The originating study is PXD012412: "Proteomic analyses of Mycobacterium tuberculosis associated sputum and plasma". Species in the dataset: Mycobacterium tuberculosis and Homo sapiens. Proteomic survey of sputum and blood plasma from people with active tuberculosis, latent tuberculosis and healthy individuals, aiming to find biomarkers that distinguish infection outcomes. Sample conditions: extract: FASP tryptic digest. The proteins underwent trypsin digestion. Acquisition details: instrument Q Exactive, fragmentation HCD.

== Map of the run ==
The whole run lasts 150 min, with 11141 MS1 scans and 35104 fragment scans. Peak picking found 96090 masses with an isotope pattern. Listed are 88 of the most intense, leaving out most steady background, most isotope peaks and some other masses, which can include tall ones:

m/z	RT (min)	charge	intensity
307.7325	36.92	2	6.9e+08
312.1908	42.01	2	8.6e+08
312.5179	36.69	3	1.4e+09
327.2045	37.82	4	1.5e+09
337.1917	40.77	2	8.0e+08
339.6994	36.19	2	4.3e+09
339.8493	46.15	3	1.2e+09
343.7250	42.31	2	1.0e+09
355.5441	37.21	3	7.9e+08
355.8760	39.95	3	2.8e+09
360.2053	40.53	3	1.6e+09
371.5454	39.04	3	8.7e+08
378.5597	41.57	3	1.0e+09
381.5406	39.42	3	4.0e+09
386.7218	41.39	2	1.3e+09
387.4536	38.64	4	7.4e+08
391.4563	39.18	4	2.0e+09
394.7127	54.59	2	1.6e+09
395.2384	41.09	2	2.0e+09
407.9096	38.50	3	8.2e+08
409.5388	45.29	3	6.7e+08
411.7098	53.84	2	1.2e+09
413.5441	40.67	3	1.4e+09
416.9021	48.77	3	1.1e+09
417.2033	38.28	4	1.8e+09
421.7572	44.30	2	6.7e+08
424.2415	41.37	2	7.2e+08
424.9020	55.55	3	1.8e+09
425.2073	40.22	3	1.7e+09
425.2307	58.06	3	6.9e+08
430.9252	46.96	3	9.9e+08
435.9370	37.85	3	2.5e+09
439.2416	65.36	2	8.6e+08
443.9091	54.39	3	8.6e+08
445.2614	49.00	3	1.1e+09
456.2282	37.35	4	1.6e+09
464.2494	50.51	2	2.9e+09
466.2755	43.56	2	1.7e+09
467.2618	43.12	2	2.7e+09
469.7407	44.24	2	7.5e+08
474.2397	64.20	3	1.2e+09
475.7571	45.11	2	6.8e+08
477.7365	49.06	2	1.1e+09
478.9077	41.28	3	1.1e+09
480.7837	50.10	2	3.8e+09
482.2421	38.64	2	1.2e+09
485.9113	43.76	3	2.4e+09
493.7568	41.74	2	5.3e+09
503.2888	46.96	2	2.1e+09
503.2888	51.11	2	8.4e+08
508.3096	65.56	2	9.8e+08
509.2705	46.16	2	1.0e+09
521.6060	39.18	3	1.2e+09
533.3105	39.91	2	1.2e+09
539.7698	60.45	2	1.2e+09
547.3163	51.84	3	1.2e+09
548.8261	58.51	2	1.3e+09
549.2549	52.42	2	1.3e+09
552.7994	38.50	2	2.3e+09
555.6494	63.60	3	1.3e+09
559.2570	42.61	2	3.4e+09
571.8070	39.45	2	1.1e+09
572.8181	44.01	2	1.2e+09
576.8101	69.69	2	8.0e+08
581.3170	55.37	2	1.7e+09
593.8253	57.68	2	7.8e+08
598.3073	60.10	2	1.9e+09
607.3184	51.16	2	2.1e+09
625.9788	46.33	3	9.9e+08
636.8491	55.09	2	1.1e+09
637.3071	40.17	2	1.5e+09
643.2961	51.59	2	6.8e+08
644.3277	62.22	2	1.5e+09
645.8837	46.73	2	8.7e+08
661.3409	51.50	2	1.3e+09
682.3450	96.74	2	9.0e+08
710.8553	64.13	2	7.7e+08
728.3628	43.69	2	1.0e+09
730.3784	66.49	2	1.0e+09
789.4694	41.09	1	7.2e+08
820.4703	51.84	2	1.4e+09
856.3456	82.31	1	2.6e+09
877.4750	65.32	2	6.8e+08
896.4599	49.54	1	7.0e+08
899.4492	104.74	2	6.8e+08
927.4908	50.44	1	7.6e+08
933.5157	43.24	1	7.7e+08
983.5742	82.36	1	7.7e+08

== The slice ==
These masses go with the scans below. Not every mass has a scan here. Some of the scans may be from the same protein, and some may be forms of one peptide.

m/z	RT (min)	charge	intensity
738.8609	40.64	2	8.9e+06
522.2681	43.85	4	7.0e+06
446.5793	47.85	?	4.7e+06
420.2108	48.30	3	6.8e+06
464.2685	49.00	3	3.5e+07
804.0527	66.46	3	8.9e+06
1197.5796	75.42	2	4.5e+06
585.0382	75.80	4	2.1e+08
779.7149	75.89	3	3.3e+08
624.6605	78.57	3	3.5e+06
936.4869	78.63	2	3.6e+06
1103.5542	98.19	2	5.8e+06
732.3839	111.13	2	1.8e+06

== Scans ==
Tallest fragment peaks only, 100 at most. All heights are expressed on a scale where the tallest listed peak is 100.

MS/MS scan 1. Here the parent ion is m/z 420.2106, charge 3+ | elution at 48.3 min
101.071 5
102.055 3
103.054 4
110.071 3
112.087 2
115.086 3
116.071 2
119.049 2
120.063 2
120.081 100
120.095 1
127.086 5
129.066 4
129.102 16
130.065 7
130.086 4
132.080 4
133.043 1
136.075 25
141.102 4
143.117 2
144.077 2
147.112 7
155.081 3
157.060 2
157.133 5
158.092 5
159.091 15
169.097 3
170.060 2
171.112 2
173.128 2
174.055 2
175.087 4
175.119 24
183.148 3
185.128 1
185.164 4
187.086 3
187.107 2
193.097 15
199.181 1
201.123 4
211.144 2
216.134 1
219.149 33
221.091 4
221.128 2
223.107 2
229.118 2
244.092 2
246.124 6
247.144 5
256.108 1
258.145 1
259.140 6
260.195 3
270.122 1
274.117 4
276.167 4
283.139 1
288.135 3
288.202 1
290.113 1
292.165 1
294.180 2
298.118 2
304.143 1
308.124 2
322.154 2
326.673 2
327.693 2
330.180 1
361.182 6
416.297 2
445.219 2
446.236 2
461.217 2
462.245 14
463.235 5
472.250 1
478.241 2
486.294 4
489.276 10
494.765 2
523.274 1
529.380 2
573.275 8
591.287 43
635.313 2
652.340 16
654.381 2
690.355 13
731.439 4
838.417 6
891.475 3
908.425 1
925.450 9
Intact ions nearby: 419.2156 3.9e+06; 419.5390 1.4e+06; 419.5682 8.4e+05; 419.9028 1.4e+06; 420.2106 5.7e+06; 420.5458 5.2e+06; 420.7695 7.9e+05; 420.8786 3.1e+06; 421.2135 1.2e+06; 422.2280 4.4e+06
Rank 1: IGYSWYKGER
Confidence in the match: very strong, 99%
From: Cell adhesion molecule CEACAM6 (CEACAM6, P40199)
Fragment ions:
ion	m/z
Imm-E	102.055
Imm-R-NH3	112.087
Imm-Y	136.075
a2	143.117
y1-NH3	158.092
Imm-W	159.091
b2	171.112
y1	175.119
internal-GYS-H2O	290.113
internal-GYS	308.124
y5(2+)	326.673
y3	361.182
y4-NH3	472.250
b8(2+)	478.241
y4	489.276
y9(2+)	573.275
y5-NH3	635.313
y5	652.340
y6	838.417
y7-NH3	908.425
y7	925.450

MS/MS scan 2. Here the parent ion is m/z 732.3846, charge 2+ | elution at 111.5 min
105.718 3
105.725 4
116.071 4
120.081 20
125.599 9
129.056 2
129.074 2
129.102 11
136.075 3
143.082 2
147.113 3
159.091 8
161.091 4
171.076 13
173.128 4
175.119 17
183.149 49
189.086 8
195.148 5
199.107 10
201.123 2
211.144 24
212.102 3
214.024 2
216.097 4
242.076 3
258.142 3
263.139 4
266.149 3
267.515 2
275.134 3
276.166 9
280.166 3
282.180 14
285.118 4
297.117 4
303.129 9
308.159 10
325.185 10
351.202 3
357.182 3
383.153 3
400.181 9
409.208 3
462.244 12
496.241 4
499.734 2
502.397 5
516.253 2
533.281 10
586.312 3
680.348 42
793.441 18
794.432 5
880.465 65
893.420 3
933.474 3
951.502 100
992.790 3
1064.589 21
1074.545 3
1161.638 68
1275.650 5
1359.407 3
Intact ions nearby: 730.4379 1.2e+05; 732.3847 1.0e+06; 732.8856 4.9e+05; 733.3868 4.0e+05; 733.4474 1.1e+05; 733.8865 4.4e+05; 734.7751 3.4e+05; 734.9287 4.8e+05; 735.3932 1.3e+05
Rank 1: STNPIASIFAWTR
Confidence in the match: very strong, 99%
From: Isocitrate dehydrogenase [NADP], mitochondrial (IDH2, P48735) (or a close relative)
Fragment ions:
ion	m/z
Imm-F	120.081
Imm-W	159.091
a2	161.091
b2-H2O	171.076
internal-SI-CO	173.128
y1	175.119
internal-PI-CO	183.149
b2	189.086
internal-SI	201.123
internal-PI	211.144
internal-NP	212.102
internal-TN	216.097
a3	275.134
y2	276.166
internal-PIA	282.180
b3-H2O	285.118
b3	303.129
internal-NPI	325.185
b4-NH3	383.153
b4	400.181
y3	462.244
b5-NH3	496.241
y4-NH3	516.253
y4	533.281
y5	680.348
y6	793.441
y7	880.465
y8	951.502
y9	1064.589
y10	1161.638

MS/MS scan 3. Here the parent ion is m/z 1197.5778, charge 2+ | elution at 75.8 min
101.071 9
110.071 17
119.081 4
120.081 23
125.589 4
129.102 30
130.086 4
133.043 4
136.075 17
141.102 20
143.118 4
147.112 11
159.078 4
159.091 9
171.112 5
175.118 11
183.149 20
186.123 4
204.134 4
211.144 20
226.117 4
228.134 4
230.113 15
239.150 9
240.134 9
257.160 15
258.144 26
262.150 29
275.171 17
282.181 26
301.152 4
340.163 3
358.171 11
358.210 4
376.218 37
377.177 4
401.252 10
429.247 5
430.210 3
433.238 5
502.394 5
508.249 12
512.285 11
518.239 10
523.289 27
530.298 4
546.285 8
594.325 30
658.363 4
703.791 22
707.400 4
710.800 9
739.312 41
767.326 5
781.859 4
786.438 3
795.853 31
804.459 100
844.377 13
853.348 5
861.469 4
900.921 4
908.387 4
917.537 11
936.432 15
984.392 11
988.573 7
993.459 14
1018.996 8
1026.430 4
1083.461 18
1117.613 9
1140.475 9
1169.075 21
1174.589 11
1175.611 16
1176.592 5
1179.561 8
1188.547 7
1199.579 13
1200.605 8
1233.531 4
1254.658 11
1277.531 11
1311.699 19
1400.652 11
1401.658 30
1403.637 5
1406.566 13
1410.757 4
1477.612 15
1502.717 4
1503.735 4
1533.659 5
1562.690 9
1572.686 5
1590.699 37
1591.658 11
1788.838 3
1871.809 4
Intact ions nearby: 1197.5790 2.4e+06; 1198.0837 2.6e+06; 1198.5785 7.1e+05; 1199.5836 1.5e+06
Rank 1: KGD[Carbamidomethyl]TFSC[Carbamidomethyl]MVGHEALPLAFTQK
Confidence in the match: weak, 45%
Could also be: K[Carbamidomethyl]GDTFSC[Carbamidomethyl]MVGHEALPLAFTQK (very weak, 35%); [Carbamidomethyl]-KGDTFSC[Carbamidomethyl]MVGHEALPLAFTQK (very weak, 5%)
Too few site-determining ions to place the modification firmly.
From: Immunoglobulin heavy constant alpha 1 (IGHA1, P01876)
Fragment ions for the leading candidate:
ion	m/z
Imm-Q	101.071
Imm-H	110.071
Imm-F	120.081
y1-H2O	129.102
y1-NH3	130.086
Imm-C(cam)	133.043
y1	147.112
internal-LP-CO	183.149
b2	186.123
internal-LP	211.144
internal-TQ	230.113
y2-H2O	257.160
y2-NH3	258.144
y2	275.171
internal-ALP	282.181
b3-H2O	340.163
b3	358.171
y3-H2O	358.210
y3	376.218
internal-FTQ	377.177
internal-PLAF	429.247
y4	523.289
internal-PLAFT	530.298
y5	594.325
b12(2+)	703.791
y6	707.400
b13(2+)	739.312
y7-H2O	786.438
b14(2+)	795.853
y7	804.459
b15(2+)	844.377
b7	853.348
b16(2+)	900.921
y8	917.537
b17(2+)	936.432
b8	984.392
y9	988.573
y18(2+)	1018.996
b9	1083.461
y10	1117.613
b10	1140.475
b11	1277.531
y12	1311.699
b12	1406.566
y13	1410.757
b13	1477.612
b14-H2O	1572.686
b14	1590.699

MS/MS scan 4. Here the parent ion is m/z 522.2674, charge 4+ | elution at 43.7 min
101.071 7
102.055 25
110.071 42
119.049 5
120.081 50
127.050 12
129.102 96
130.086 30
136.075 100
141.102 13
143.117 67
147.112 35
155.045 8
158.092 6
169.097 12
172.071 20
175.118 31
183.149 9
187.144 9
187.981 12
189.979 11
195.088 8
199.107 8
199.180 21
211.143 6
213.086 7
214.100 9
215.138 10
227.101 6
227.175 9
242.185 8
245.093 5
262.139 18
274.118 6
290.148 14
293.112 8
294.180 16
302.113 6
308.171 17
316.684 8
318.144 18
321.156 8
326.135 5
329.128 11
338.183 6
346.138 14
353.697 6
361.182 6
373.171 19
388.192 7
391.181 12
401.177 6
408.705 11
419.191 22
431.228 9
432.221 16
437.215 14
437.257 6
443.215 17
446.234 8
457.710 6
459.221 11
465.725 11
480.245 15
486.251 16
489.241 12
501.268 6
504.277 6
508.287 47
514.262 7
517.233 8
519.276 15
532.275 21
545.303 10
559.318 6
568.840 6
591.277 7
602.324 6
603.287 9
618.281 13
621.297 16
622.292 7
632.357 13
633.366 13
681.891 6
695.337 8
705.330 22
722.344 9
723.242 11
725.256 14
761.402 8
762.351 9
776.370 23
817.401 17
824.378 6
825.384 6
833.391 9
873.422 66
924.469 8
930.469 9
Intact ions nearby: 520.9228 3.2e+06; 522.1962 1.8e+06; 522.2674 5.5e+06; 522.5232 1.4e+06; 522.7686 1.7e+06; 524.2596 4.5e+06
Rank 1: TITGDC[Carbamidomethyl]NNRRKPALGAAN[Deamidated]R
Confidence in the match: strong, 90%
From: Lactoperoxidase (LPO, P22079)
Fragment ions:
ion	m/z
y1-NH3	158.092
y1	175.118
a2	187.144
b2	215.138
y2	290.148
y3	361.182
y4	432.221
y5	489.241
y6	602.324

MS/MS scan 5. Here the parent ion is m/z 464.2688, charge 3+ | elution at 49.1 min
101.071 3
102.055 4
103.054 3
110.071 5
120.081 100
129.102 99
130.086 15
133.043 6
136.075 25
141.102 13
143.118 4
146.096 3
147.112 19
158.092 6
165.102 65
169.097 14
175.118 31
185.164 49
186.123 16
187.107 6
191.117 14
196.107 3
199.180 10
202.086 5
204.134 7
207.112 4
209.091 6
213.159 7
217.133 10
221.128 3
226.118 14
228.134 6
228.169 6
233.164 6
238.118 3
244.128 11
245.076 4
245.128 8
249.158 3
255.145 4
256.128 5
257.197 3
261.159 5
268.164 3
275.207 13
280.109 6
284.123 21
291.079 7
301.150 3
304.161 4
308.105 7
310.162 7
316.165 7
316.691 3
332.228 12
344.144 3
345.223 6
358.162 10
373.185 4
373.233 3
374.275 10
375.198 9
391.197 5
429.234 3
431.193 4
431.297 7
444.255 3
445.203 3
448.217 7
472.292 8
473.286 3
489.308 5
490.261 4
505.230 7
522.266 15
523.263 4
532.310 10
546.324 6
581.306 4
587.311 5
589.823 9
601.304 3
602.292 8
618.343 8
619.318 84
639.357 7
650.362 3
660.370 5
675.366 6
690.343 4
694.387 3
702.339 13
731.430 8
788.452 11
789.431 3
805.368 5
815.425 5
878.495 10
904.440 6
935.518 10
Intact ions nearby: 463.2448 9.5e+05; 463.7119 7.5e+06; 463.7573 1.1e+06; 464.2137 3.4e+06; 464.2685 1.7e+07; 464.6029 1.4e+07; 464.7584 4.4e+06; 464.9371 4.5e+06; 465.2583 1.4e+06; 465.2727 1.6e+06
Rank 1: LVDK[Carbamidomethyl]FLEDVKK
Confidence in the match: weak, 50%
Could also be: LVDKFLED[Carbamidomethyl]VKK (very weak, 10%); LVDKFLE[Carbamidomethyl]DVKK (very weak, 5%); something unlisted (very weak, 35%)
Too few site-determining ions to place the modification firmly.
From: Alpha-1-antitrypsin (SERPINA1, P01009), if the peptide is right
Fragment ions for the leading candidate:
ion	m/z
Imm-E	102.055
Imm-F	120.081
y1-H2O	129.102
y1-NH3	130.086
y1	147.112
a2	185.164
b2	213.159
y2-H2O	257.197
y2	275.207
internal-EDV	344.144
internal-LED	358.162
y3	374.275
internal-DK[Carbamidomethyl]F	448.217
internal-FLED	505.230
y8(2+)	532.310
y9-NH3(2+)	581.306
y9(2+)	589.823
y5	618.343
y10(2+)	639.357
b5	660.370
y6	731.430
y7	878.495

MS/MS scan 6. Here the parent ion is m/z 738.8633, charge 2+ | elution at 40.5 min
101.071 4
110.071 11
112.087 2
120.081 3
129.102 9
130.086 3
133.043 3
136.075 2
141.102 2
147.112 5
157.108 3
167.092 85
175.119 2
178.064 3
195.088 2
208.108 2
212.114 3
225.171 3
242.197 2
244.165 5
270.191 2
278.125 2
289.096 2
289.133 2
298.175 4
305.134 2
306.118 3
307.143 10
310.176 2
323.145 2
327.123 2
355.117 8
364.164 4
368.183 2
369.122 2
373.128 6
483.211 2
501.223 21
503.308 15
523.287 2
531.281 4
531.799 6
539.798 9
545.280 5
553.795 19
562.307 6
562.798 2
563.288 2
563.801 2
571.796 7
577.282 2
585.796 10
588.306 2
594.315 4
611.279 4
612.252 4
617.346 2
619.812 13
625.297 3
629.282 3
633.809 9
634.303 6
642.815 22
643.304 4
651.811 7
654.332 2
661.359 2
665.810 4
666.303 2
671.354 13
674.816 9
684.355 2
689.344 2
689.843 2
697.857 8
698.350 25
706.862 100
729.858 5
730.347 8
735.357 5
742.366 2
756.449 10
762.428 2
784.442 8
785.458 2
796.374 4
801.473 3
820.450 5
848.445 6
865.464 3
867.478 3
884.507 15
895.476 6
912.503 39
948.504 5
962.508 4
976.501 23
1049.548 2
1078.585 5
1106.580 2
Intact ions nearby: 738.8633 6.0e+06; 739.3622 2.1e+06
Rank 1: RLGM[Oxidation]FNIQH[Carbamidomethyl]C[Carbamidomethyl]K
Confidence in the match: strong, 90%
From: Alpha-1-antitrypsin (SERPINA1, P01009)
Fragment ions:
ion	m/z
Imm-Q	101.071
Imm-H	110.071
Imm-R-NH3	112.087
Imm-F	120.081
y1-H2O	129.102
y1-NH3	130.086
Imm-C(cam)	133.043
y1	147.112
a2	242.197
b2	270.191
y2-H2O	289.133
y2	307.143
b6(2+)	368.183
y3-H2O	483.211
y3	501.223
b9-NH3(2+)	577.282
b9(2+)	585.796
y4-NH3	612.252
y4	629.282
b10(2+)	665.810
p-CH4SO(2+)	706.862
p-H2O(2+)	729.858
p-NH3(2+)	730.347
b6	735.357
y5	742.366
b7-CH4SO	784.442
a7	820.450
b7	848.445
b8-CH4SO	912.503
a8	948.504
b8	976.501
b9-CH4SO	1106.580

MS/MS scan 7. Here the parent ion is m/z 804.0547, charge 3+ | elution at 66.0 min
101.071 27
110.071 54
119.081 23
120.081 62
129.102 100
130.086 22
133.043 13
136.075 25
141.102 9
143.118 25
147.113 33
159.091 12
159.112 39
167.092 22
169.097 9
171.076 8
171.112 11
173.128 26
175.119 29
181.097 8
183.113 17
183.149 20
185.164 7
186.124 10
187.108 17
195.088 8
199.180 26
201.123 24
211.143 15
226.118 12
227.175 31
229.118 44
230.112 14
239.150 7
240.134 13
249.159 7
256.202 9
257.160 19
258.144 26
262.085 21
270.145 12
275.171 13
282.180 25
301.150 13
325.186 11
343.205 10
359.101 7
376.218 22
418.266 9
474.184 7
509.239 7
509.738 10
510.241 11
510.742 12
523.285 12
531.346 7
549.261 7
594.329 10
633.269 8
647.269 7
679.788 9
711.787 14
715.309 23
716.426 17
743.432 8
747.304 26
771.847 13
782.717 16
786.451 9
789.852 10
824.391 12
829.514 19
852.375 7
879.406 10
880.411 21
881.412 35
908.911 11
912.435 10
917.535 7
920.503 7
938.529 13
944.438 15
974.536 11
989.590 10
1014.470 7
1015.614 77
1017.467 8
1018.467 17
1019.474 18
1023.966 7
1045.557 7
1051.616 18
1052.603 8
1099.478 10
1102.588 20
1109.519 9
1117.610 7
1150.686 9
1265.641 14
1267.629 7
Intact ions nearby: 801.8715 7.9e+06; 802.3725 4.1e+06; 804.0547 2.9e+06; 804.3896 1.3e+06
Rank 1: KGDTFSC[Carbamidomethyl]M[Oxidation]VGH[Carbamidomethyl]EALPLAFTQK
Confidence in the match: moderate, 65%
Could also be: something unlisted (very weak, 35%)
From: Immunoglobulin heavy constant alpha 1 (IGHA1, P01876), if the peptide is right
Fragment ions:
ion	m/z
Imm-Q	101.071
Imm-H	110.071
Imm-F	120.081
y1-H2O	129.102
y1-NH3	130.086
Imm-C(cam)	133.043
y1	147.113
b2-NH3	169.097
b2	186.124
y2-H2O	257.160
y2-NH3	258.144
y2	275.171
internal-ALP	282.180
b3	301.150
y3	376.218
y4	523.285
b5	549.261
y5	594.329
b11(2+)	647.269
b12(2+)	711.787
b13(2+)	747.304
p-CH4SO(3+)	782.717
y7-H2O	786.451
b15(2+)	852.375
y15-NH3(2+)	879.406
b16(2+)	908.911
y8	917.535
b17(2+)	944.438
y10	1117.610

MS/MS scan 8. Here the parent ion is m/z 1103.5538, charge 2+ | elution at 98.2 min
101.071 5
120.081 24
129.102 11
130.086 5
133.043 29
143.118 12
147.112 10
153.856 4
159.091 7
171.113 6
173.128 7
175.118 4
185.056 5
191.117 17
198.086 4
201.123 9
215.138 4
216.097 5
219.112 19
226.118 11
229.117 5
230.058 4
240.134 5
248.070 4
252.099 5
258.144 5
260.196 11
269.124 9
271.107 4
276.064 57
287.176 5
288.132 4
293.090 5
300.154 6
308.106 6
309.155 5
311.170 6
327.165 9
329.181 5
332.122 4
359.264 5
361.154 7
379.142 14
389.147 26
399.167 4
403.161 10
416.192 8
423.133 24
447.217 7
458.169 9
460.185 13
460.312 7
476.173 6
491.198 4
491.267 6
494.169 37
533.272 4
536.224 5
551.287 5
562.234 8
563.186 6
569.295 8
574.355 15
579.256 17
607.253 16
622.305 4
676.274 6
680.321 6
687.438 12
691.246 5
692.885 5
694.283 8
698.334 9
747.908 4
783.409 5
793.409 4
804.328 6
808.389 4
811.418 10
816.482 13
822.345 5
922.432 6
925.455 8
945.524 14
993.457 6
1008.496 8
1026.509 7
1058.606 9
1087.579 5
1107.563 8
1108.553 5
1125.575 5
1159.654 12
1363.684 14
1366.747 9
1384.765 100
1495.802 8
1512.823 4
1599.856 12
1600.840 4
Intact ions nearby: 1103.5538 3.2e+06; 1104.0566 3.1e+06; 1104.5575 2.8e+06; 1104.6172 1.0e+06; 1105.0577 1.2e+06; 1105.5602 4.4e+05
Rank 1: AFC[Carbamidomethyl]DLSQPQTLEELNTVLK
Confidence in the match: very strong, 99%
From: Lactoperoxidase (LPO, P22079)
Fragment ions:
ion	m/z
Imm-Q	101.071
Imm-F	120.081
y1-H2O	129.102
y1-NH3	130.086
Imm-C(cam)	133.043
y1	147.112
internal-LS-CO	173.128
a2	191.117
internal-SQ-H2O	198.086
internal-LS	201.123
internal-TL	215.138
internal-SQ	216.097
b2	219.112
internal-QP	226.118
internal-DL	229.117
internal-C[Carbamidomethyl]D-CO	248.070
y2	260.196
internal-C[Carbamidomethyl]D	276.064
internal-FC[Carbamidomethyl]	308.106
internal-PQT-H2O	309.155
internal-LSQ-H2O	311.170
internal-PQT	327.165
internal-LSQ	329.181
y3	359.264
b3	379.142
internal-C[Carbamidomethyl]DL	389.147
internal-FC[Carbamidomethyl]D	423.133
y4	460.312
b4	494.169
internal-PQTLE	569.295
y5	574.355
a5	579.256
b5	607.253
b6-H2O	676.274
y6	687.438
y12(2+)	692.885
b6	694.283
internal-PQTLEE	698.334
y13-H2O(2+)	747.908
b7-H2O	804.328
y7	816.482
b7	822.345
y8	945.524
y9	1058.606
y10	1159.654
y12-H2O	1366.747
y12	1384.765
y13-NH3	1495.802
y13	1512.823
y14	1599.856

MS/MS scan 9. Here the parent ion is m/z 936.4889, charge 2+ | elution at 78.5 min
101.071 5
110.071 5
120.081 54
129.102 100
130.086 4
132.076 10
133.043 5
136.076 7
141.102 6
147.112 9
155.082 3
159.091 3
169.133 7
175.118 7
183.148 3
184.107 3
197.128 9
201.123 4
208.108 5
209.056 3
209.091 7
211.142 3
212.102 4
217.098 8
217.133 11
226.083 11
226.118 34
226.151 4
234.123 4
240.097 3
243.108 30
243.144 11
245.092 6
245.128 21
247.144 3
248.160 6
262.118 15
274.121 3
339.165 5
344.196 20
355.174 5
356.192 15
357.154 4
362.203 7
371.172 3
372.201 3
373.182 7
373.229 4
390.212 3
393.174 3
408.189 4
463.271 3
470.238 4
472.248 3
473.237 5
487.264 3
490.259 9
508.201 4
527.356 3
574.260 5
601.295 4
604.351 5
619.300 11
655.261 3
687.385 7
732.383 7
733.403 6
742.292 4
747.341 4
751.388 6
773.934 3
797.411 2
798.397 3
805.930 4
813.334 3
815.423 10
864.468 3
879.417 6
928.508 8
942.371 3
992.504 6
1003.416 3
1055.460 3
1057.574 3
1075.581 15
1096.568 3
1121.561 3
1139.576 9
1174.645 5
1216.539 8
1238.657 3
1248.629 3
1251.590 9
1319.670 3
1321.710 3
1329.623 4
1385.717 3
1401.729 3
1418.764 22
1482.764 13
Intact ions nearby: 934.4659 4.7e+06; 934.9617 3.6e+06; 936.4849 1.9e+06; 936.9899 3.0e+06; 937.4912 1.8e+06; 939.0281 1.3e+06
Rank 1: FNKPFVFLM[Oxidation]IEQNTK
Confidence in the match: very strong, 99%
From: Alpha-1-antitrypsin (SERPINA1, P01009)
Fragment ions:
ion	m/z
Imm-Q	101.071
Imm-F	120.081
y1-H2O	129.102
y1-NH3	130.086
y1	147.112
a2	234.123
b2-NH3	245.092
y2	248.160
b2	262.118
y3-H2O	344.196
y3	362.203
b3-H2O	372.201
b3-NH3	373.182
b3	390.212
b4-NH3	470.238
y4-H2O	472.248
y4-NH3	473.237
b4	487.264
y4	490.259
y5-H2O	601.295
internal-PFVFL	604.351
y5	619.300
y6	732.383
b6	733.403
y13-CH4SO(2+)	773.934
y13-NH3(2+)	797.411
y13(2+)	805.930
y7-CH4SO	815.423
y7	879.417
y8-CH4SO	928.508
y8	992.504
y9-CH4SO	1075.581
y9-H2O	1121.561
y9	1139.576
y10-CH4SO	1174.645
y10	1238.657
y11-CH4SO	1321.710
y11	1385.717
y12-CH4SO	1418.764
y12	1482.764

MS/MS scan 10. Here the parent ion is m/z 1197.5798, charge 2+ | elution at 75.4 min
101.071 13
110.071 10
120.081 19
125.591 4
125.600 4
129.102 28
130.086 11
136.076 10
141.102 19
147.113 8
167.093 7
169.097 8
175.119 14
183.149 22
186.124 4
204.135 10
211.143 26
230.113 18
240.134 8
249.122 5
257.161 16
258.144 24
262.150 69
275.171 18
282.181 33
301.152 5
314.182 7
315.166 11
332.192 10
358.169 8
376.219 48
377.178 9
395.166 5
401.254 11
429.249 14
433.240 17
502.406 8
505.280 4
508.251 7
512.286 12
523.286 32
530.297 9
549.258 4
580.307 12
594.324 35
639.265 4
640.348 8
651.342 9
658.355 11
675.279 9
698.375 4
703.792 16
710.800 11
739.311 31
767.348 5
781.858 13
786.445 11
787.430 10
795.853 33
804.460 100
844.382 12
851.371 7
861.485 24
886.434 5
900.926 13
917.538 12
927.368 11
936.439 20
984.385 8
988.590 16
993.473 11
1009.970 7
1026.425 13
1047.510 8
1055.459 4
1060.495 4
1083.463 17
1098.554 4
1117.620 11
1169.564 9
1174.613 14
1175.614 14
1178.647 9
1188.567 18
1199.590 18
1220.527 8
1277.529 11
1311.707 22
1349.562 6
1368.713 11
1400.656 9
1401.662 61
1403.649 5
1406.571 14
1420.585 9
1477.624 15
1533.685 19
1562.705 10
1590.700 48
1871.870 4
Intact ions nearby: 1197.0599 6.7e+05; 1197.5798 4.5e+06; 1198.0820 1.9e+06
Rank 1: KGDTFSC[Carbamidomethyl]MVGH[Carbamidomethyl]EALPLAFTQK
Confidence in the match: moderate, 70%
Could also be: something unlisted (very weak, 30%)
From: Immunoglobulin heavy constant alpha 1 (IGHA1, P01876), if the peptide is right
Fragment ions:
ion	m/z
Imm-Q	101.071
Imm-H	110.071
Imm-F	120.081
y1-H2O	129.102
y1-NH3	130.086
y1	147.113
b2-NH3	169.097
internal-LP-CO	183.149
b2	186.124
internal-LP	211.143
internal-TQ	230.113
internal-TF	249.122
y2-H2O	257.161
y2-NH3	258.144
y2	275.171
internal-ALP	282.181
b3	301.152
y3	376.219
internal-FTQ	377.178
internal-H[Carbamidomethyl]EA	395.166
internal-PLAF	429.249
y4-H2O	505.280
internal-H[Carbamidomethyl]EAL	508.251
y4	523.286
internal-PLAFT	530.297
b5	549.258
y5	594.324
b11(2+)	639.265
internal-PLAFTQ	658.355
b12(2+)	703.792
b13(2+)	739.311
y7-H2O	786.445
y7-NH3	787.430
b14(2+)	795.853
y7	804.460
b15(2+)	844.382
b16(2+)	900.926
y8	917.538
b8	927.368
b17(2+)	936.439
y9	988.590
b18(2+)	1009.970
b9	1026.425
y18(2+)	1047.510
a10	1055.459
b19(2+)	1060.495
b10	1083.463
y10	1117.620
p-H2O(2+)	1188.567
b11	1277.529
y11	1311.707
y12	1368.713
b12	1406.571
b13	1477.624
a14	1562.705
b14	1590.700
b17	1871.870

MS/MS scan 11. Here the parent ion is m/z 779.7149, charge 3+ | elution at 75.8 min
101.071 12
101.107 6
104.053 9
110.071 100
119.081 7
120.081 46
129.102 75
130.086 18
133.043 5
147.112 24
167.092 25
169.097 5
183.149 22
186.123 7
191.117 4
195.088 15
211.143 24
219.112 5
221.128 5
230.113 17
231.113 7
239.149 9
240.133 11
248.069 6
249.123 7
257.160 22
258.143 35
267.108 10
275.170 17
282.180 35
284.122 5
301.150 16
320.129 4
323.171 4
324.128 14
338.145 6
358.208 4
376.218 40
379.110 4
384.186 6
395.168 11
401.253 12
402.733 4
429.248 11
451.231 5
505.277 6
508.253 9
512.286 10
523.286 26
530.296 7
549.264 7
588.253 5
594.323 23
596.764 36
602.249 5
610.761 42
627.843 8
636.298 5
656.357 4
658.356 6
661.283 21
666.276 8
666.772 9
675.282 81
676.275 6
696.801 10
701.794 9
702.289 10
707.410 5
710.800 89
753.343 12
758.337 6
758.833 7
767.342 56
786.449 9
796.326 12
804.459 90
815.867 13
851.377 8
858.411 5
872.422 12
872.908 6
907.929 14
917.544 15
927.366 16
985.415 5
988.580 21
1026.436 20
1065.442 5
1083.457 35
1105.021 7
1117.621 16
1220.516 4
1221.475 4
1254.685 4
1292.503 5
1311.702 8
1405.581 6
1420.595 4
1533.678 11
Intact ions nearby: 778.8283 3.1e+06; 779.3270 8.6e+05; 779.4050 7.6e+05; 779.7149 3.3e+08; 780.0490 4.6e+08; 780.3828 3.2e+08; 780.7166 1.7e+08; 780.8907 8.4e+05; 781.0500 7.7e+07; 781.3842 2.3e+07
Rank 1: KGDTFSC[Carbamidomethyl]MVGHEALPLAFTQK
Confidence in the match: very strong, 99%
From: Immunoglobulin heavy constant alpha 1 (IGHA1, P01876)
Fragment ions:
ion	m/z
Imm-Q	101.071
a1	101.107
Imm-M	104.053
Imm-H	110.071
Imm-F	120.081
y1-H2O	129.102
y1-NH3	130.086
Imm-C(cam)	133.043
y1	147.112
internal-GH-CO	167.092
b2-NH3	169.097
internal-LP-CO	183.149
b2	186.123
internal-AF-CO	191.117
internal-GH	195.088
internal-LP	211.143
internal-AF	219.112
internal-TF-CO	221.128
internal-TQ	230.113
internal-TF-H2O	231.113
internal-SC[Carbamidomethyl]	248.069
internal-TF	249.123
y2-H2O	257.160
y2-NH3	258.143
internal-HE	267.108
y2	275.170
internal-ALP	282.180
b3-NH3	284.122
b3	301.150
internal-GHE	324.128
internal-HEA	338.145
y3-H2O	358.208
y3	376.218
internal-SC[Carbamidomethyl]M	379.110
b4-H2O	384.186
internal-GHEA	395.168
y7(2+)	402.733
internal-PLAF	429.248
internal-HEAL	451.231
y4-H2O	505.277
y4	523.286
internal-PLAFT	530.296
b5	549.264
y5	594.323
b11-NH3(2+)	602.249
b11(2+)	610.761
y11(2+)	627.843
b6	636.298
y12(2+)	656.357
internal-PLAFTQ	658.356
b12-H2O(2+)	666.276
b12-NH3(2+)	666.772
b12(2+)	675.282
b13-H2O(2+)	701.794
b13-NH3(2+)	702.289
y6	707.410
b13(2+)	710.800
b14-H2O(2+)	758.337
b14-NH3(2+)	758.833
b14(2+)	767.342
y7-H2O	786.449
b7	796.326
y7	804.459
b15(2+)	815.867
b17(2+)	907.929
y8	917.544
b8	927.366
y9	988.580
b9	1026.436
b10-H2O	1065.442
b10	1083.457
y20(2+)	1105.021
y10	1117.621
b11	1220.516
y11	1254.685
y12	1311.702
b13	1420.595
b14	1533.678

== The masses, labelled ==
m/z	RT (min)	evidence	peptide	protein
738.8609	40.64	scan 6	RLGM[Oxidation]FNIQH[Carbamidomethyl]C[Carbamidomethyl]K	SERPINA1
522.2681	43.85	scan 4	TITGDC[Carbamidomethyl]NNRRKPALGAAN[Deamidated]R	LPO
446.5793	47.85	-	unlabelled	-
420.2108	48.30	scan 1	IGYSWYKGER	CEACAM6
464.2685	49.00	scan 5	LVDK[Carbamidomethyl]FLEDVKK (only a guess)	SERPINA1, if the peptide is right
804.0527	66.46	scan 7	KGDTFSC[Carbamidomethyl]M[Oxidation]VGH[Carbamidomethyl]EALPLAFTQK (uncertain)	IGHA1, if the peptide is right
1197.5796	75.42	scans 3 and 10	KGDTFSC[Carbamidomethyl]MVGH[Carbamidomethyl]EALPLAFTQK (uncertain)	IGHA1, if the peptide is right
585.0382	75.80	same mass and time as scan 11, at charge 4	KGDTFSC[Carbamidomethyl]MVGHEALPLAFTQK	IGHA1
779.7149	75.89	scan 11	KGDTFSC[Carbamidomethyl]MVGHEALPLAFTQK	IGHA1
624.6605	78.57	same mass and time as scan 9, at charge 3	FNKPFVFLM[Oxidation]IEQNTK	SERPINA1
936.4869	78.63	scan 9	FNKPFVFLM[Oxidation]IEQNTK	SERPINA1
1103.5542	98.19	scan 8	AFC[Carbamidomethyl]DLSQPQTLEELNTVLK	LPO
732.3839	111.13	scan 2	STNPIASIFAWTR	IDH2 (or a close relative)

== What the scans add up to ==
- Scans 4 and 8: 2 peptides of Lactoperoxidase (LPO, P22079). These scans cover residues 140-158 and 571-589 of its 712 residues.
- Scans 6 and 9: 2 peptides of Alpha-1-antitrypsin (SERPINA1, P01009). These scans cover residues 247-257 and 390-404 of its 418 residues. Scan 5 may belong here too.